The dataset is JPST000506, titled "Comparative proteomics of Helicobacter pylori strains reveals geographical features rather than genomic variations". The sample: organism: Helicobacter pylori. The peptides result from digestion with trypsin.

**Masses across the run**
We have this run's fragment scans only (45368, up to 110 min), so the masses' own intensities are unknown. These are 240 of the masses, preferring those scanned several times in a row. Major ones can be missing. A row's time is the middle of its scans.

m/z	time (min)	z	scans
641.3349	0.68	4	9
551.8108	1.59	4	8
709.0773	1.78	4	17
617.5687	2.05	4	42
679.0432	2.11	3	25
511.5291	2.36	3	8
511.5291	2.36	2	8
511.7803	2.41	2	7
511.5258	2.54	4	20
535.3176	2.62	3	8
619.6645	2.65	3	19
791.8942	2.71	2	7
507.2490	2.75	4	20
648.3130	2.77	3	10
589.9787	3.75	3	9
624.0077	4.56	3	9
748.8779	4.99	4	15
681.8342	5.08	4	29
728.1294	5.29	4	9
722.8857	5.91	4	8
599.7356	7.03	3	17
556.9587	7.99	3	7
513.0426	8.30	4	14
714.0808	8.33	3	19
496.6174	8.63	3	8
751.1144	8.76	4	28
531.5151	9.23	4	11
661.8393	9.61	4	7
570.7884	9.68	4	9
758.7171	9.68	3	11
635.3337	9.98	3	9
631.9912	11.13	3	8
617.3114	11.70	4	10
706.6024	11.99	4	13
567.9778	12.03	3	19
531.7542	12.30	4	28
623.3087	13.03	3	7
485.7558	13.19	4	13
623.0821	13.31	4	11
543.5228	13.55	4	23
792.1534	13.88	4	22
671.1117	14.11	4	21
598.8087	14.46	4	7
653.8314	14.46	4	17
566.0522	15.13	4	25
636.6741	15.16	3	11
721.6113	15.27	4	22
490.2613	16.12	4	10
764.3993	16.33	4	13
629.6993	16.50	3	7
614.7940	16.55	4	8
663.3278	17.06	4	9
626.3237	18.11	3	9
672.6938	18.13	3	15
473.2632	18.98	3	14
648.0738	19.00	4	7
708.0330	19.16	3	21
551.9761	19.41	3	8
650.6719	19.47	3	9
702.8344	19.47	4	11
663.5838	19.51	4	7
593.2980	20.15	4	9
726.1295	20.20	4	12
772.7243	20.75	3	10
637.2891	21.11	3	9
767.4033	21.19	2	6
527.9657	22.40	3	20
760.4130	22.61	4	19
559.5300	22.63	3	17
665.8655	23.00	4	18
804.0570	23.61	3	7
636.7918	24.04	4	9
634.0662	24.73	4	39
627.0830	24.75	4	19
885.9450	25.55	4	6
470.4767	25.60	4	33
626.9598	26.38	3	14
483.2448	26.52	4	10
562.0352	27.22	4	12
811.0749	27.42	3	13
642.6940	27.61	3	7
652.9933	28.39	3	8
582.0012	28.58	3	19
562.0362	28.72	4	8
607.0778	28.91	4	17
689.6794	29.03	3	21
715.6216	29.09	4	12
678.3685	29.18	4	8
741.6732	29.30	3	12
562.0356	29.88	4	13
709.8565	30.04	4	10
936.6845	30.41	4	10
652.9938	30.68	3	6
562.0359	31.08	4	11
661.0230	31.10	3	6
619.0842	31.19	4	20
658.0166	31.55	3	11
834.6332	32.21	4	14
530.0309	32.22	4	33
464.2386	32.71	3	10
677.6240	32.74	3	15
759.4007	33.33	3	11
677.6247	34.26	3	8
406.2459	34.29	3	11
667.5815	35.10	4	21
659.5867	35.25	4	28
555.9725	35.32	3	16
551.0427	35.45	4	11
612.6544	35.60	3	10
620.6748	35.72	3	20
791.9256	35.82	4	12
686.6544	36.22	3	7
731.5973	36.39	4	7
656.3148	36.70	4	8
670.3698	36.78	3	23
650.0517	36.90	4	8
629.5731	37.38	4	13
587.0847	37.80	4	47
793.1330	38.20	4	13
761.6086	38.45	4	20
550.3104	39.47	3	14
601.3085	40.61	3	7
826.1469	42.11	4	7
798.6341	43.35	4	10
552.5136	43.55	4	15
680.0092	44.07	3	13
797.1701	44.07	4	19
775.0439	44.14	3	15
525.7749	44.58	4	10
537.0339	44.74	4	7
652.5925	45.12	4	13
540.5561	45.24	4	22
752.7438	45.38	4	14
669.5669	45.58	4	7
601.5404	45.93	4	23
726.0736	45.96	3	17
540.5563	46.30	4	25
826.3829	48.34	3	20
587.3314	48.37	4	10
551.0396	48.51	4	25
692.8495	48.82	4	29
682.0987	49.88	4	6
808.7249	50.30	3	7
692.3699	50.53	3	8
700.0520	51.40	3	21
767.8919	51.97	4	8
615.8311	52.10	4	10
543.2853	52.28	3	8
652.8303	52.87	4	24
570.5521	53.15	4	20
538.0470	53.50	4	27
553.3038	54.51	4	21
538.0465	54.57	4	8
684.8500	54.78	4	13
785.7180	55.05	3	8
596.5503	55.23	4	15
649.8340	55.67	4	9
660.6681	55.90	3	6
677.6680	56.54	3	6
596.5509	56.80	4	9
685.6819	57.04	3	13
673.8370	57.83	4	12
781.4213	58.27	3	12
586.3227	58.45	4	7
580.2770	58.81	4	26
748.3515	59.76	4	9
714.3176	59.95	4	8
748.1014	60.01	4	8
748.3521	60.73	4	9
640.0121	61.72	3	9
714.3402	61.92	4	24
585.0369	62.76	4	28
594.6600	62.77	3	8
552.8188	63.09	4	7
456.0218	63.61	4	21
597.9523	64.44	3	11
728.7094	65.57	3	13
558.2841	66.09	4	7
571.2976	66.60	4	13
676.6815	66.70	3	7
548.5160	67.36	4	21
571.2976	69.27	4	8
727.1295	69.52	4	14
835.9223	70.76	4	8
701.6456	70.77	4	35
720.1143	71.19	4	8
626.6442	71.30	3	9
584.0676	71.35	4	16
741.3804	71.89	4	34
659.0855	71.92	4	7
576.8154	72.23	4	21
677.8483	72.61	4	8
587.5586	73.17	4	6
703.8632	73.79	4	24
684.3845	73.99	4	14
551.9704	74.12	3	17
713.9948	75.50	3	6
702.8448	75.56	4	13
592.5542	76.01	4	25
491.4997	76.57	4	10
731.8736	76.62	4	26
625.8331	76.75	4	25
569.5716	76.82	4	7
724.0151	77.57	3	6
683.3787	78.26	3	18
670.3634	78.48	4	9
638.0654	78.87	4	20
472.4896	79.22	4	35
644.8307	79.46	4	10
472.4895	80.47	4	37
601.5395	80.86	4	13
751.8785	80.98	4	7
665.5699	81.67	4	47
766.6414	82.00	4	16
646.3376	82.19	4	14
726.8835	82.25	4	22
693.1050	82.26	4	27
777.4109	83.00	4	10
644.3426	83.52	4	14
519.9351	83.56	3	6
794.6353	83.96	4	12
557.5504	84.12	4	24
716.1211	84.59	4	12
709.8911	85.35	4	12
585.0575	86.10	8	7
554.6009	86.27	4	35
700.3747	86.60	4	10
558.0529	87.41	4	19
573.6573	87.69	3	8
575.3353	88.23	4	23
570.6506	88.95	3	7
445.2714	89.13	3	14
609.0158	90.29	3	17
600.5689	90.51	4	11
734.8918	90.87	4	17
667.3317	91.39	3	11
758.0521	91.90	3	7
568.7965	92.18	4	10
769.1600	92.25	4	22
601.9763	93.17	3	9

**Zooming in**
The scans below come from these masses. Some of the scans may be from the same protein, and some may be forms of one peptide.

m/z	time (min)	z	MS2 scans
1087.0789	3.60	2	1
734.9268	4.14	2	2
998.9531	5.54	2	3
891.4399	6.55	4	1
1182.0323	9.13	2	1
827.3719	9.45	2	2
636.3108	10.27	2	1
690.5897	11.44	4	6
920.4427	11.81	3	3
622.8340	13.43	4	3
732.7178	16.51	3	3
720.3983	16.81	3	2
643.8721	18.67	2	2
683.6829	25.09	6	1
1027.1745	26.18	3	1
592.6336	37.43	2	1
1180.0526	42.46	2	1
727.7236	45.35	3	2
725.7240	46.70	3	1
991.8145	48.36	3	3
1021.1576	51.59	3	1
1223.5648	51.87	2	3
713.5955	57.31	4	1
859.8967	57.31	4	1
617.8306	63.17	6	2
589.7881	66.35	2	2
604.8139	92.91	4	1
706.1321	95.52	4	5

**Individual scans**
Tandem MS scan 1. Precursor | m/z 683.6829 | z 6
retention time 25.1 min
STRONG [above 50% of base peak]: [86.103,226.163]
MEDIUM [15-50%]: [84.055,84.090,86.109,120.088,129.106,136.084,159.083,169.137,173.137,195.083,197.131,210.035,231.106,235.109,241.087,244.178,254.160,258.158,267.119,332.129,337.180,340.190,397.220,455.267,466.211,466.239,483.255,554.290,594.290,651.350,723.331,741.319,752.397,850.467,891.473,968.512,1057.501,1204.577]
Candidate: EEPKQEPAPVVEEKPAVESGTIIASIYFDFDKYEIK isolated at M+1
Match confidence: 30%
Close rivals: EEPKQEPAPVVEEKPAIESGTIIASVYFDFDKYEIK isolated at M+1 (25%); something unlisted (45%)
The evidence is split between these peptides.
Source protein: OmpA family protein (HGK51_05355, A0ABD7CDN8), if the peptide is right
Matched peaks, assuming the first: y8 at 1057.50, b6 at 741.32, b11 at 1204.58, b2-H2O at 241.09, b4-H2O at 466.24, b5-H2O at 594.29, b6-H2O at 723.33, a2 at 231.11

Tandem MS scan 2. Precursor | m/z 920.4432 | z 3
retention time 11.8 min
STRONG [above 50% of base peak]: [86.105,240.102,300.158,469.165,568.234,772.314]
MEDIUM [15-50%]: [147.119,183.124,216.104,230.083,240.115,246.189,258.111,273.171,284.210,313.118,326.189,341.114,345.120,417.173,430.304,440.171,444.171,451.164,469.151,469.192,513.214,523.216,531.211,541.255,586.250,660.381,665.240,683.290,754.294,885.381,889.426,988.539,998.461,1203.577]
Candidate: EQGGDVDALIEQMGLSQVNDTEAIVK
Match confidence: 90%
Source protein: Aspartyl/glutamyl-tRNA(Asn/Gln) amidotransferase subunit B (gatB, O25372)
Matched peaks: y2 at 246.19, y4 at 430.30, y6 at 660.38, y9 at 988.54, y11 at 1203.58, b2 at 258.11, b6 at 586.25, b8 at 772.31, b9 at 885.38, b10 at 998.46, b2-H2O at 240.10, b5-H2O at 469.17, b6-H2O at 568.23, b7-H2O at 683.29, b8-H2O at 754.29, int. DAL at 300.16

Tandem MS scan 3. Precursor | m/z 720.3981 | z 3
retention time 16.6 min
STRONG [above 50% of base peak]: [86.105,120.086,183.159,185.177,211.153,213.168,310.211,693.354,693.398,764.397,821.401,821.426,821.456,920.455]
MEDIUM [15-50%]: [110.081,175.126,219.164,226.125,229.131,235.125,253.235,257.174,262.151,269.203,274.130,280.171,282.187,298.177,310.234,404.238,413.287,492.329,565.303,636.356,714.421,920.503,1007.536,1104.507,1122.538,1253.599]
Candidate: LVLSLPLVAMDSVGAGAGSFVR
Match confidence: 90%
Source protein: Hydantoinase/oxoprolinase family protein (RGC53_06750, A0AAW8XF78)
Matched peaks: y5 at 565.30, y6 at 636.36, y7 at 693.35, y8 at 764.40, y9 at 821.43, y10 at 920.50, y11 at 1007.54, y12 at 1122.54, y13 at 1253.60, b4 at 413.29, y3-NH3 at 404.24, y12-H2O at 1104.51, precursor-H2O(3+) at 714.42, int. SLP-H2O at 280.17, int. SLP at 298.18, int. PLV at 310.21

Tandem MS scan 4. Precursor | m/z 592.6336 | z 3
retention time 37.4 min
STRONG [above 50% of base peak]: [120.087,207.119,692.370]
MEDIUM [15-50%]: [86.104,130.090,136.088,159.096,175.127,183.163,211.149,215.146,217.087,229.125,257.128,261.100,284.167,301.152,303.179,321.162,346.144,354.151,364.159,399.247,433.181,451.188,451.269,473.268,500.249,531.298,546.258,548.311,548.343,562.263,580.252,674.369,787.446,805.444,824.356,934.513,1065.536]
Candidate: FSFDTIMELGSPIYR
Match confidence: 45%
Close rivals: FSFDTIMELGSPLYR (45%)
Mass alone cannot separate the I and L versions.
Source protein: ABC transporter substrate-binding protein (HG562_06145, A0AAE7PJI4)
Matched peaks, assuming the first: y3 at 451.27, y4 at 548.31, y6 at 692.37, y7 at 805.44, y8 at 934.51, y9 at 1065.54, y2-NH3 at 321.16, y4-NH3 at 531.30, y6-H2O at 674.37, y7-H2O at 787.45, b3-H2O at 364.16, b5-H2O at 580.25, b7-H2O at 824.36, a2 at 207.12, int. SFDT at 451.19

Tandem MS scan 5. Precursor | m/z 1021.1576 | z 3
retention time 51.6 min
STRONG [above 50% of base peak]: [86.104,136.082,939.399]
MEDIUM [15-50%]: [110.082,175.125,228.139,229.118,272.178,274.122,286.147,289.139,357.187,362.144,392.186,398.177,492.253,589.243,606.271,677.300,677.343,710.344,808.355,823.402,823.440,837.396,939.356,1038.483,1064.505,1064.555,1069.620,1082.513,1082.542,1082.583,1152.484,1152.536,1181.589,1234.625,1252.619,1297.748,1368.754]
Candidate: unknown

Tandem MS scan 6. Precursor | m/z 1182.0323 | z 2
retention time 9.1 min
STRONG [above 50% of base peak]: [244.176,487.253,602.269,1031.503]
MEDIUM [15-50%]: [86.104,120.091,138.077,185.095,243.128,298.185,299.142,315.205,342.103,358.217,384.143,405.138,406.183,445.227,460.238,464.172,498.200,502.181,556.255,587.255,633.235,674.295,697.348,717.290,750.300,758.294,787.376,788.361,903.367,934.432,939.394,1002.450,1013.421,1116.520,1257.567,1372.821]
Candidate: unknown

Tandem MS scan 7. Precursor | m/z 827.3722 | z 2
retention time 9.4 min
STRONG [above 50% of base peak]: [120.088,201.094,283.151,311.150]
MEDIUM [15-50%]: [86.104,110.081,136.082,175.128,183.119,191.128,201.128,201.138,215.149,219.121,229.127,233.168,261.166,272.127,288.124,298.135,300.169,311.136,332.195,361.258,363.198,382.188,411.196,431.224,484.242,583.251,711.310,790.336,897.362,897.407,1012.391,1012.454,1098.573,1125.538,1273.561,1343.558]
Candidate: YFAFLDWQGYGMR
Match confidence: 99%
Source protein: Outer membrane protein (F7218_01095, A0A7K1NYL6)
Matched peaks: y5 at 583.25, y6 at 711.31, y7 at 897.41, y8 at 1012.45, y9 at 1125.54, b2 at 311.14, b3 at 382.19, b10-H2O at 1273.56, a2 at 283.15, int. AFL at 332.20

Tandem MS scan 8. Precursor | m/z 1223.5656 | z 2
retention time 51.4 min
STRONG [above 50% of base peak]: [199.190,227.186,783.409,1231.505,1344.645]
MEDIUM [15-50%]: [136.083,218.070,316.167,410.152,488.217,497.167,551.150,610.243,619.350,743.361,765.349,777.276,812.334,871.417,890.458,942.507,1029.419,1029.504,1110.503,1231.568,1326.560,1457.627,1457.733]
Candidate: ILVC[Carbamidomethyl]GMSDILLSDMDYSLSSAR
Match confidence: 90%
Source protein: Uncharacterized protein (EGV97_04790, A0A1V3AXA3)
Matched peaks: y7 at 783.41, y9 at 1029.50, y11 at 1231.51, y12 at 1344.65, y13 at 1457.73, y20(2+) at 1110.50, b2 at 227.19, y3-NH3 at 316.17, y12-H2O at 1326.56, b7-H2O at 743.36, a2 at 199.19, int. MDY at 410.15

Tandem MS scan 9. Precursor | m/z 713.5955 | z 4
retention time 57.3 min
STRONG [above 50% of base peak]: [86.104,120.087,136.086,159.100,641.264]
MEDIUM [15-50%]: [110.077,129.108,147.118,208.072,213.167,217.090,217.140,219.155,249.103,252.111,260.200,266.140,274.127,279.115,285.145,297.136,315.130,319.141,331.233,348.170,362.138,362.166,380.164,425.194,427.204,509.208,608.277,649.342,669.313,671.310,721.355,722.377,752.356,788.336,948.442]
Candidate: none found

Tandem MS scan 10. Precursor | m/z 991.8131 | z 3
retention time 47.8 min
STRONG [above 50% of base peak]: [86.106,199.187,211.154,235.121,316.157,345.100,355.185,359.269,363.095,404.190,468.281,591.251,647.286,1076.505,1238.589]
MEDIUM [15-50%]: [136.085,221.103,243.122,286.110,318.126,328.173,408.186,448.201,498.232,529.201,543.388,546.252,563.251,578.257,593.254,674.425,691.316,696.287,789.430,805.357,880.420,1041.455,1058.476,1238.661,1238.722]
Candidate: LLGETLGYDNIAC[Carbamidomethyl]SDIGGTSFDMALIVK
Match confidence: 60%
Close rivals: something unlisted (40%)
Source protein: Hydantoinase/oxoprolinase family protein (RGC53_06750, A0AAW8XF78), if the peptide is right
Matched peaks: y3 at 359.27, y5 at 543.39, y6 at 674.43, y7 at 789.43, y12 at 1238.66, b10 at 1076.51, b10-H2O at 1058.48, a2 at 199.19, int. C[Carbamidomethyl]SD at 363.10

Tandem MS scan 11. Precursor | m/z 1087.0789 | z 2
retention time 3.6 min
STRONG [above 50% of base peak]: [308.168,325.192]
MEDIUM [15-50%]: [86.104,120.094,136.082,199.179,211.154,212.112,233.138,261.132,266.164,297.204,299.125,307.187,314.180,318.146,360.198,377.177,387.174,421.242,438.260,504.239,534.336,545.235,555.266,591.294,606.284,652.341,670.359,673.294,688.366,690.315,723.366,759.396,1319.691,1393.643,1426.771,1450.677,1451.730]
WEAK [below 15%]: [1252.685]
Candidate: NPLLIPVSSGPYVIASFDVGK
Match confidence: 90%
Source protein: ABC transporter substrate-binding protein (HG562_06145, A0AAE7PJI4)
Matched peaks: y6 at 652.34, y7 at 723.37, y12 at 1252.69, y13(2+) at 670.36, y14 at 1426.77, b2 at 212.11, b3 at 325.19, b3-H2O at 307.19, b3-NH3 at 308.17, b4-NH3 at 421.24, b5-NH3 at 534.34, a3 at 297.20, int. GPY at 318.15, int. PYV at 360.20

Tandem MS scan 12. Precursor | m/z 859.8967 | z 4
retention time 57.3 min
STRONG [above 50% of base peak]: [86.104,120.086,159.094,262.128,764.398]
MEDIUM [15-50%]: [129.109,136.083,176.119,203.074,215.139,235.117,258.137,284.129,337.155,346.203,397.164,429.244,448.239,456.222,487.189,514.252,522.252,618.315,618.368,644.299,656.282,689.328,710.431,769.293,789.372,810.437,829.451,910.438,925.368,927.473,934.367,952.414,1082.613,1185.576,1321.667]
Candidate: no reliable match

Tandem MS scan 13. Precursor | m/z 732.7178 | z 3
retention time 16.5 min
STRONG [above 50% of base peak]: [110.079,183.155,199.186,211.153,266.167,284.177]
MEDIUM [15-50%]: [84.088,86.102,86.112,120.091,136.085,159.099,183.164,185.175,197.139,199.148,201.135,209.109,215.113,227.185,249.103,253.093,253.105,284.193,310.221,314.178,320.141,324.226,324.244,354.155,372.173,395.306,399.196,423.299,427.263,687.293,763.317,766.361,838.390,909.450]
Candidate: VPLLVVDVWEHAYYIDHK
Match confidence: 90%
Source protein: Superoxide dismutase [Fe] (sodB, P43312)
Matched peaks: y2 at 284.18, y3 at 399.20, y6 at 838.39, y7 at 909.45, b3 at 310.22, b4 at 423.30, y2-H2O at 266.17, a4 at 395.31

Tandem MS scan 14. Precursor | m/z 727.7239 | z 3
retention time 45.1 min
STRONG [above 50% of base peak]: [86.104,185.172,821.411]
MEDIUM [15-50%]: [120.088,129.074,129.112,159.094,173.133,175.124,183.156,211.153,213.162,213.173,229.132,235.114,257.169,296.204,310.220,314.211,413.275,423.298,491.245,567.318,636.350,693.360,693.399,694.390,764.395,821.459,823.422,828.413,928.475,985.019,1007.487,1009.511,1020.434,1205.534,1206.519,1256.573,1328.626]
Candidate: LVLSLPLVAMDSVGAGAGSFVR with a sodium ion in place of a proton (+21.982 Da) (unlocalised)
Match confidence: 40%
Close rivals: something unlisted (60%)
Source protein: Hydantoinase/oxoprolinase family protein (RGC53_06750, A0AAW8XF78), if the peptide is right
Matched peaks: y1 at 175.12, y6 at 636.35, y7 at 693.36, y8 at 764.40, y9 at 821.41, y11 at 1007.49, y17(2+) at 828.41, y19(2+) at 928.48, y20(2+) at 985.02, b2 at 213.16, b4 at 413.28, y2-NH3 at 257.17, y4-NH3 at 491.25, y14-H2O at 1328.63, a2 at 185.17, int. LSL at 314.21, int. LPLV at 423.30, imm. R at 129.11

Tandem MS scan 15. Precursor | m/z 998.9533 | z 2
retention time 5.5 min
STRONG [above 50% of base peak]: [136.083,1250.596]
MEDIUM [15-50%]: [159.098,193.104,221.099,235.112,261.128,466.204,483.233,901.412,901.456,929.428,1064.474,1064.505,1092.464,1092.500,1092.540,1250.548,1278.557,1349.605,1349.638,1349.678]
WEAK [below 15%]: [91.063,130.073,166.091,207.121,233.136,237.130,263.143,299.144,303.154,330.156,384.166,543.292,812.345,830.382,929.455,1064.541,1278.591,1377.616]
Candidate: YYRPYSVYWVYGYAF
Match confidence: 99%
Source protein: a variant or close relative of Adhesin (alpB, A0PAR3)
Matched peaks: y1 at 166.09, y2 at 237.13, b3 at 483.23, b6 at 830.38, b7 at 929.46, b8 at 1092.50, b9 at 1278.59, b10 at 1377.62, b3-NH3 at 466.20, b6-H2O at 812.35, a2 at 299.14, a7 at 901.46, a8 at 1064.51, a9 at 1250.60, a10 at 1349.68

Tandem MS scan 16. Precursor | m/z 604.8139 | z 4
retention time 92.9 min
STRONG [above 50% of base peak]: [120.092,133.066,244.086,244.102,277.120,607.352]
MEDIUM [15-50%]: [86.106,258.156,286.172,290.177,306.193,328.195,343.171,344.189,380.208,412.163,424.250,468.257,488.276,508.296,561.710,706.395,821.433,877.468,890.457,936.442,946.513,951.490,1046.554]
Candidate: DQVSGLLHTIELSSDDVFEAIK
Match confidence: 90%
Source protein: Cell shape-determining protein MreB (mreB, A0A2A6WC03)
Matched peaks: y5 at 607.35, y6 at 706.40, y7 at 821.43, y8 at 936.44, b2 at 244.09, b3 at 343.17, b9 at 951.49, b4-H2O at 412.16, b10-H2O at 1046.55

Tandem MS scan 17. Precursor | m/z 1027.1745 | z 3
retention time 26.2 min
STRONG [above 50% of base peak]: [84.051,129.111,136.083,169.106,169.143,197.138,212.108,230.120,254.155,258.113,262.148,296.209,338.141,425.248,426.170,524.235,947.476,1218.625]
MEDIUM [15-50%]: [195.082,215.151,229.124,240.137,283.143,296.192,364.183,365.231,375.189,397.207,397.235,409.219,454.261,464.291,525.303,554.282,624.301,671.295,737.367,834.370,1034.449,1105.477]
Candidate: QEPAPVVEEKPAVESGTIIASIYFDFDK
Match confidence: 90%
Source protein: OmpA family protein (HGK51_05355, A0ABD7CDN8)
Matched peaks: y2 at 262.15, y3 at 409.22, y4 at 524.24, y5 at 671.30, y6 at 834.37, y7 at 947.48, y8 at 1034.45, y9 at 1105.48, y10 at 1218.63, b2 at 258.11, b10(2+) at 554.28, b3-NH3 at 338.14, a2 at 230.12, int. SIY at 364.18, int. PAVE at 397.21, int. PVVE at 425.25, int. YFD at 426.17, int. PAPVV at 464.29

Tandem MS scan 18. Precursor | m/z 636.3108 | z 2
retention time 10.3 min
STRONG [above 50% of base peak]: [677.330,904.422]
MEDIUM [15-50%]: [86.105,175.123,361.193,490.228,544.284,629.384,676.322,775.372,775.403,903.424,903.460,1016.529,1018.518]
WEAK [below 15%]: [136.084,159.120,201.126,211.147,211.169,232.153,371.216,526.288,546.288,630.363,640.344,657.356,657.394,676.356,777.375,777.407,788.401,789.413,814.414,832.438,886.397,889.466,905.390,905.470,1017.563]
Candidate: AMYETLGMSIR
Match confidence: 85%
Close rivals: something unlisted (15%)
Source protein: DNA-binding protein (BB406_03420, A0AAE5U7S1)
Matched peaks: y1 at 175.12, y6 at 676.36, y7 at 777.41, y5-NH3 at 546.29, y8-NH3 at 889.47
Apparently also in the isolation window: RVNSSLMDLLVSVEEGR [z=3] - y4 at 490.23, b5 at 544.28, y6 at 676.32, y7 at 775.40, b7 at 788.40, b8 at 903.42, b9 at 1016.53

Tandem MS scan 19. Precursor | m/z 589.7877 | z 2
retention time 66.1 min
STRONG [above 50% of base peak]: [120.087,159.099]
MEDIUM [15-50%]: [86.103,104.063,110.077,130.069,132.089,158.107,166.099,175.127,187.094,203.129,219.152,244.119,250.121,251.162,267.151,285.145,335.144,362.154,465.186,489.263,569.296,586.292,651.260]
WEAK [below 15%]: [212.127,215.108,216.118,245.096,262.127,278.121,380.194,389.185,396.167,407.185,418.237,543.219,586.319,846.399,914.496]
Candidate: none found

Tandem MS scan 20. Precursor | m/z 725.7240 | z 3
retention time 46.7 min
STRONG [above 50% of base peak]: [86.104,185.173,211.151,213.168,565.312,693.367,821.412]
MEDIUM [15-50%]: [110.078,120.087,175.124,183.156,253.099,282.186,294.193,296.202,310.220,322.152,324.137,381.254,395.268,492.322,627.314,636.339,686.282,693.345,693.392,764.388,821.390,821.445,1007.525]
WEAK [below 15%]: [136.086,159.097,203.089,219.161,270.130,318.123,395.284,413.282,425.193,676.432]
Compared with scan 3, the neutral mass is about 15.98 Da heavier. Shared peaks include scan 3's b4, y5, y7, y8, y9 and y11.
Candidate: LVLSLPLVAM[Oxidation]DSVGAGAGSFVR
Match confidence: 90%
Source protein: Hydantoinase/oxoprolinase family protein (RGC53_06750, A0AAW8XF78)
Matched peaks: y1 at 175.12, y5 at 565.31, y6 at 636.34, y7 at 693.37, y8 at 764.39, y9 at 821.41, y11 at 1007.53, b4 at 413.28, b4-H2O at 395.27, int. PLVA at 381.25

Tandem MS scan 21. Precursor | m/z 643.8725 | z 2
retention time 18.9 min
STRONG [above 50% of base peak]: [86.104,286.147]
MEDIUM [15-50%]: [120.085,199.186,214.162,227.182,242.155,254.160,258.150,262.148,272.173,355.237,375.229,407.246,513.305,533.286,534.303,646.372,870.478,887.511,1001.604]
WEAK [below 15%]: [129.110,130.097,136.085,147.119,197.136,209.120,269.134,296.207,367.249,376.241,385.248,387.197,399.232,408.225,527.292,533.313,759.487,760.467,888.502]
Candidate: unknown

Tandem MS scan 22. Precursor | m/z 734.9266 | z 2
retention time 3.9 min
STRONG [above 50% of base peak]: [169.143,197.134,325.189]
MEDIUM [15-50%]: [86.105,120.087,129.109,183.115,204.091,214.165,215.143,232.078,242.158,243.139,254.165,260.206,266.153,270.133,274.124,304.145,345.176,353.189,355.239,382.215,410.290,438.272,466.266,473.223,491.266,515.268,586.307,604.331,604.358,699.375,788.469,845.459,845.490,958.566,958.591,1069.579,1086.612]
Candidate: VSPVQLGAILC[Carbamidomethyl]ALK
Match confidence: 99%
Source protein: Anthranilate phosphoribosyltransferase (trpD, P56737)
Matched peaks: y2 at 260.21, y4 at 491.27, y5 at 604.36, y7 at 788.47, y8 at 845.49, y9 at 958.57, y10 at 1086.61, y10-NH3 at 1069.58, b3-H2O at 266.15, int. PVQ at 325.19, int. LGAI at 355.24, int. PVQL at 438.27

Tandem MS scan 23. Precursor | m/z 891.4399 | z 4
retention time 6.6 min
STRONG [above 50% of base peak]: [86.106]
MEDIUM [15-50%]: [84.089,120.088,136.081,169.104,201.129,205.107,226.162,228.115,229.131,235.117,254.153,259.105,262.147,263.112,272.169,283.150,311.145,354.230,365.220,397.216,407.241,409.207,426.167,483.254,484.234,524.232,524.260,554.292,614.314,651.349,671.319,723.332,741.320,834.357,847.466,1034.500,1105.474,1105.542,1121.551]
Against scan 17, the neutral mass is about 483.23 Da heavier. Recurring here: that scan's y2, y4 and y6.
Candidate: EEPKQEPAPVVEEKPAVESGTIIASIYFDFDK
Match confidence: 90%
Source protein: OmpA family protein (HGK51_05355, A0ABD7CDN8)
Matched peaks: y2 at 262.15, y3 at 409.21, y3(2+) at 205.11, y4 at 524.23, y5 at 671.32, y6 at 834.36, y8 at 1034.50, b4 at 484.23, b6 at 741.32, b10 at 1105.54, b6-H2O at 723.33, int. PAPV at 365.22, int. YFD at 426.17, int. EPKQ at 483.25, int. PKQEPA at 651.35

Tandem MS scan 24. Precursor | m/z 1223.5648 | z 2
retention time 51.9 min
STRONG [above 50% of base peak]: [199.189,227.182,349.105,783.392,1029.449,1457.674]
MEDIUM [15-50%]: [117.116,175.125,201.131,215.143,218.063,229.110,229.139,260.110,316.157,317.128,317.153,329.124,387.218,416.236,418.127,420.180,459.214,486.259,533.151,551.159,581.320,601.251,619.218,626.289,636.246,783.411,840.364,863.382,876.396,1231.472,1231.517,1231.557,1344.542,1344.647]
Same precursor as scan 8. The peaks in common include that scan's b2, y7, y11 and y12.
Candidate: ILVC[Carbamidomethyl]GMSDILLSDMDYSLSSAR
Match confidence: 90%
Source protein: Uncharacterized protein (EGV97_04790, A0A1V3AXA3)
Matched peaks: y1 at 175.13, y7 at 783.39, y9 at 1029.45, y11 at 1231.52, y12 at 1344.65, y13 at 1457.67, b2 at 227.18, b4 at 486.26, b8 at 876.40, y3-NH3 at 316.16, int. VC[Carbamidomethyl]G at 317.13

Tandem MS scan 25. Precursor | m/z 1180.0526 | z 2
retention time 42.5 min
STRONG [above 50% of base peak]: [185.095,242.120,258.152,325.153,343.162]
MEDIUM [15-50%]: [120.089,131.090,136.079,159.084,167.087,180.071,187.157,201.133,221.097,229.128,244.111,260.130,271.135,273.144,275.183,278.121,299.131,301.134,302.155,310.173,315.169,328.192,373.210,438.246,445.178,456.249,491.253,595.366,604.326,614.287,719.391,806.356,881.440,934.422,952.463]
Candidate: SATTLFGSGWNWVAYNLDTQK
Match confidence: 90%
Source protein: a variant or close relative of Superoxide dismutase [Fe] (sodB, P43312)
Matched peaks: y4 at 491.25, y5 at 604.33, y7 at 881.44, y8 at 952.46, b3 at 260.13, y2-NH3 at 258.15, y16-H2O(2+) at 934.42, b3-H2O at 242.12, b4-H2O at 343.16, b5-H2O at 456.25, int. SGWN at 445.18

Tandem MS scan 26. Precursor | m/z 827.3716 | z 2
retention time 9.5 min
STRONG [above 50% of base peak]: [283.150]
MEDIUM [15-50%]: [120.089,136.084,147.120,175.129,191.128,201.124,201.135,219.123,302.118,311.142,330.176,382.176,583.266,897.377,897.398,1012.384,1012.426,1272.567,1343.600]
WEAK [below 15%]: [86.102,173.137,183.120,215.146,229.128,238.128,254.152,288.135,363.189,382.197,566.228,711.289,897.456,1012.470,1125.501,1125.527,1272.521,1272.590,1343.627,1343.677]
The same precursor as scan 7 and at about the same time. Shared peaks include scan 7's b2, y5, y7 and y9.
Candidate: YFAFLDWQGYGMR
Match confidence: 99%
Source protein: Outer membrane protein (F7218_01095, A0A7K1NYL6)
Matched peaks: y3 at 363.19, y5 at 583.27, y7 at 897.40, y8 at 1012.43, y9 at 1125.53, y10 at 1272.59, y11 at 1343.63, b2 at 311.14, b3 at 382.18, y5-NH3 at 566.23, a2 at 283.15

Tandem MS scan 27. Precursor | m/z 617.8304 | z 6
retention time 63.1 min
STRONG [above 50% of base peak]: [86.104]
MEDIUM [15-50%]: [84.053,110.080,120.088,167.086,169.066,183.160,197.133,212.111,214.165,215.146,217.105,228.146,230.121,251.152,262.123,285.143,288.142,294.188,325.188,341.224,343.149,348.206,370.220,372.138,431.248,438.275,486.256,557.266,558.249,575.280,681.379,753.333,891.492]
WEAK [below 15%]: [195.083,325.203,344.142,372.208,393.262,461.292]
Candidate: EIFNAPLNIIANPNC[Carbamidomethyl]STIQMTQILNPLHLHFK
Match confidence: 60%
Close rivals: something unlisted (40%)
Source protein: Aspartate-semialdehyde dehydrogenase (asd, Q9ZK28), if the peptide is right
Matched peaks: y2 at 294.19, y3 at 431.25, y5 at 681.38, y7 at 891.49, b5 at 575.28, b5-H2O at 557.27, b5-NH3 at 558.25, a2 at 215.15, int. PLN at 325.19, int. PLH at 348.21, int. PNC[Carbamidomethyl] at 372.14, int. PLNI at 438.28, int. PLHL at 461.29

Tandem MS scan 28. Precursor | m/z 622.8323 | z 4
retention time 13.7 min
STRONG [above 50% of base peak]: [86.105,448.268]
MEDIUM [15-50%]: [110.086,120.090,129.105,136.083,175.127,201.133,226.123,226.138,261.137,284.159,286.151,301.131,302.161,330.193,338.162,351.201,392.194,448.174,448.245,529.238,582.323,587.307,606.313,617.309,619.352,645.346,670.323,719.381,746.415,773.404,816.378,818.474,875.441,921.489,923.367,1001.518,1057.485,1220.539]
Candidate: no peptide assigned

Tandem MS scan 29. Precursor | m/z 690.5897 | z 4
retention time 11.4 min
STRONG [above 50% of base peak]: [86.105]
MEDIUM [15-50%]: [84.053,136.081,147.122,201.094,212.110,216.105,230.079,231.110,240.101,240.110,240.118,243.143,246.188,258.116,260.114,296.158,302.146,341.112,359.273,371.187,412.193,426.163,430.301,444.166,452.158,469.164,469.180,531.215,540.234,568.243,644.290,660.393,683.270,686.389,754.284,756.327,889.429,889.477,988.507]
Same neutral mass as scan 2, in a different charge state and at about the same time. The peaks in common include scan 2's b2, y2, y4 and y6.
Candidate: EQGGDVDALIEQMGLSQVNDTEAIVK
Match confidence: 90%
Source protein: Aspartyl/glutamyl-tRNA(Asn/Gln) amidotransferase subunit B (gatB, O25372)
Matched peaks: y2 at 246.19, y3 at 359.27, y4 at 430.30, y6 at 660.39, y8 at 889.48, y9 at 988.51, b2 at 258.12, b2-H2O at 240.10, b5-H2O at 469.16, b6-H2O at 568.24, b7-H2O at 683.27, b8-H2O at 754.28, int. GGD at 230.08

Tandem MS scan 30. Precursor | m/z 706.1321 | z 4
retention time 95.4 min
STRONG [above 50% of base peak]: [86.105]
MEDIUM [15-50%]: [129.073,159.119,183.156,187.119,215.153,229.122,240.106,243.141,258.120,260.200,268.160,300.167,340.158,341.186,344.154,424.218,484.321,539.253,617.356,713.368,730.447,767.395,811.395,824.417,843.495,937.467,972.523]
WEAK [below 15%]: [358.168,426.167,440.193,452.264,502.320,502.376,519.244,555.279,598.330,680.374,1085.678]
Candidate: EQIADPLGISVEDAAAGVIELLDLELK
Match confidence: 90%
Source protein: Hydantoinase/oxoprolinase family protein (RGC53_06750, A0AAW8XF78)
Matched peaks: y2 at 260.20, y4 at 502.32, y5 at 617.36, y6 at 730.45, y7 at 843.50, y8 at 972.52, y9 at 1085.68, b7 at 767.40, b8 at 824.42, b9 at 937.47, y4-H2O at 484.32, y5-H2O(2+) at 300.17, b2-H2O at 240.11, b4-H2O at 424.22, b5-H2O at 539.25, int. DLE at 358.17

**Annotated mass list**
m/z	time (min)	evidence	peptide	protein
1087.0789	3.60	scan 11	NPLLIPVSSGPYVIASFDVGK	ABC transporter substrate-binding protein (A0AAE7PJI4)
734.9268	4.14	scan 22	VSPVQLGAILC[Carbamidomethyl]ALK	trpD
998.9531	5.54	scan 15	YYRPYSVYWVYGYAF	a variant or close relative of alpB
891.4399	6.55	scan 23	EEPKQEPAPVVEEKPAVESGTIIASIYFDFDK	OmpA family protein (A0ABD7CDN8)
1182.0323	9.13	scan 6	unlabelled	-
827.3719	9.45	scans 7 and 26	YFAFLDWQGYGMR	Outer membrane protein (A0A7K1NYL6)
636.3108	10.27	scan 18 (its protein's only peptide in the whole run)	AMYETLGMSIR	DNA-binding protein (A0AAE5U7S1) (rests on one peptide)
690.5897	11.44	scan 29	EQGGDVDALIEQMGLSQVNDTEAIVK	gatB
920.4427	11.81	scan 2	EQGGDVDALIEQMGLSQVNDTEAIVK	gatB
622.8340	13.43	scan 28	unlabelled	-
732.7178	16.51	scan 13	VPLLVVDVWEHAYYIDHK	sodB
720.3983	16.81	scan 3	LVLSLPLVAMDSVGAGAGSFVR	Hydantoinase/oxoprolinase family protein (A0AAW8XF78)
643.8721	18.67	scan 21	unlabelled	-
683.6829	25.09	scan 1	EEPKQEPAPVVEEKPAVESGTIIASIYFDFDKYEIK isolated at M+1 (only a guess)	OmpA family protein (A0ABD7CDN8), if the peptide is right
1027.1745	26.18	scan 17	QEPAPVVEEKPAVESGTIIASIYFDFDK	OmpA family protein (A0ABD7CDN8)
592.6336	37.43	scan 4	FSFDTIMELGSPIYR (I or L uncertain)	ABC transporter substrate-binding protein (A0AAE7PJI4)
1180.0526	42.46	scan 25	SATTLFGSGWNWVAYNLDTQK	a variant or close relative of sodB
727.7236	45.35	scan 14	LVLSLPLVAMDSVGAGAGSFVR and a sodium ion in place of a proton (+21.982 Da), position not fixed by the fragments (only a guess)	Hydantoinase/oxoprolinase family protein (A0AAW8XF78), if the peptide is right
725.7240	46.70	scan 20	LVLSLPLVAM[Oxidation]DSVGAGAGSFVR	Hydantoinase/oxoprolinase family protein (A0AAW8XF78)
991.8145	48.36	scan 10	LLGETLGYDNIAC[Carbamidomethyl]SDIGGTSFDMALIVK (uncertain)	Hydantoinase/oxoprolinase family protein (A0AAW8XF78), if the peptide is right
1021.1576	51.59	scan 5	unlabelled	-
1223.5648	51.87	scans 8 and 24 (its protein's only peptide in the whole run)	ILVC[Carbamidomethyl]GMSDILLSDMDYSLSSAR	Uncharacterized protein (A0A1V3AXA3) (rests on one peptide)
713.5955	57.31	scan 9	unlabelled	-
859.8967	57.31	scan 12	unlabelled	-
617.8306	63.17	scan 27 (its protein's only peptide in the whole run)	EIFNAPLNIIANPNC[Carbamidomethyl]STIQMTQILNPLHLHFK (uncertain)	asd, if the peptide is right (rests on one peptide)
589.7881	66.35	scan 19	unlabelled	-
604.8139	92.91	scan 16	DQVSGLLHTIELSSDDVFEAIK	mreB
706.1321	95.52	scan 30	EQIADPLGISVEDAAAGVIELLDLELK	Hydantoinase/oxoprolinase family protein (A0AAW8XF78)

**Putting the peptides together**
- Scans 3, 20 and 30: 2 peptides of Hydantoinase/oxoprolinase family protein (RGC53_06750, A0AAW8XF78). These scans cover residues 331-352 and 418-444 of its 713 residues. Scans 10 and 14 may belong here too.
- Scans 4 and 11: 2 peptides of ABC transporter substrate-binding protein (HG562_06145, A0AAE7PJI4). These scans cover residues 130-144 and 196-216 of its 593 residues.
- Scans 13 and 25: 2 peptides of Superoxide dismutase [Fe] (sodB, P43312) or of its close relatives.
- Scans 17 and 23: 2 peptides of OmpA family protein (HGK51_05355, A0ABD7CDN8). These scans cover residues 55-86 of its 183 residues. Scan 1 may belong here too.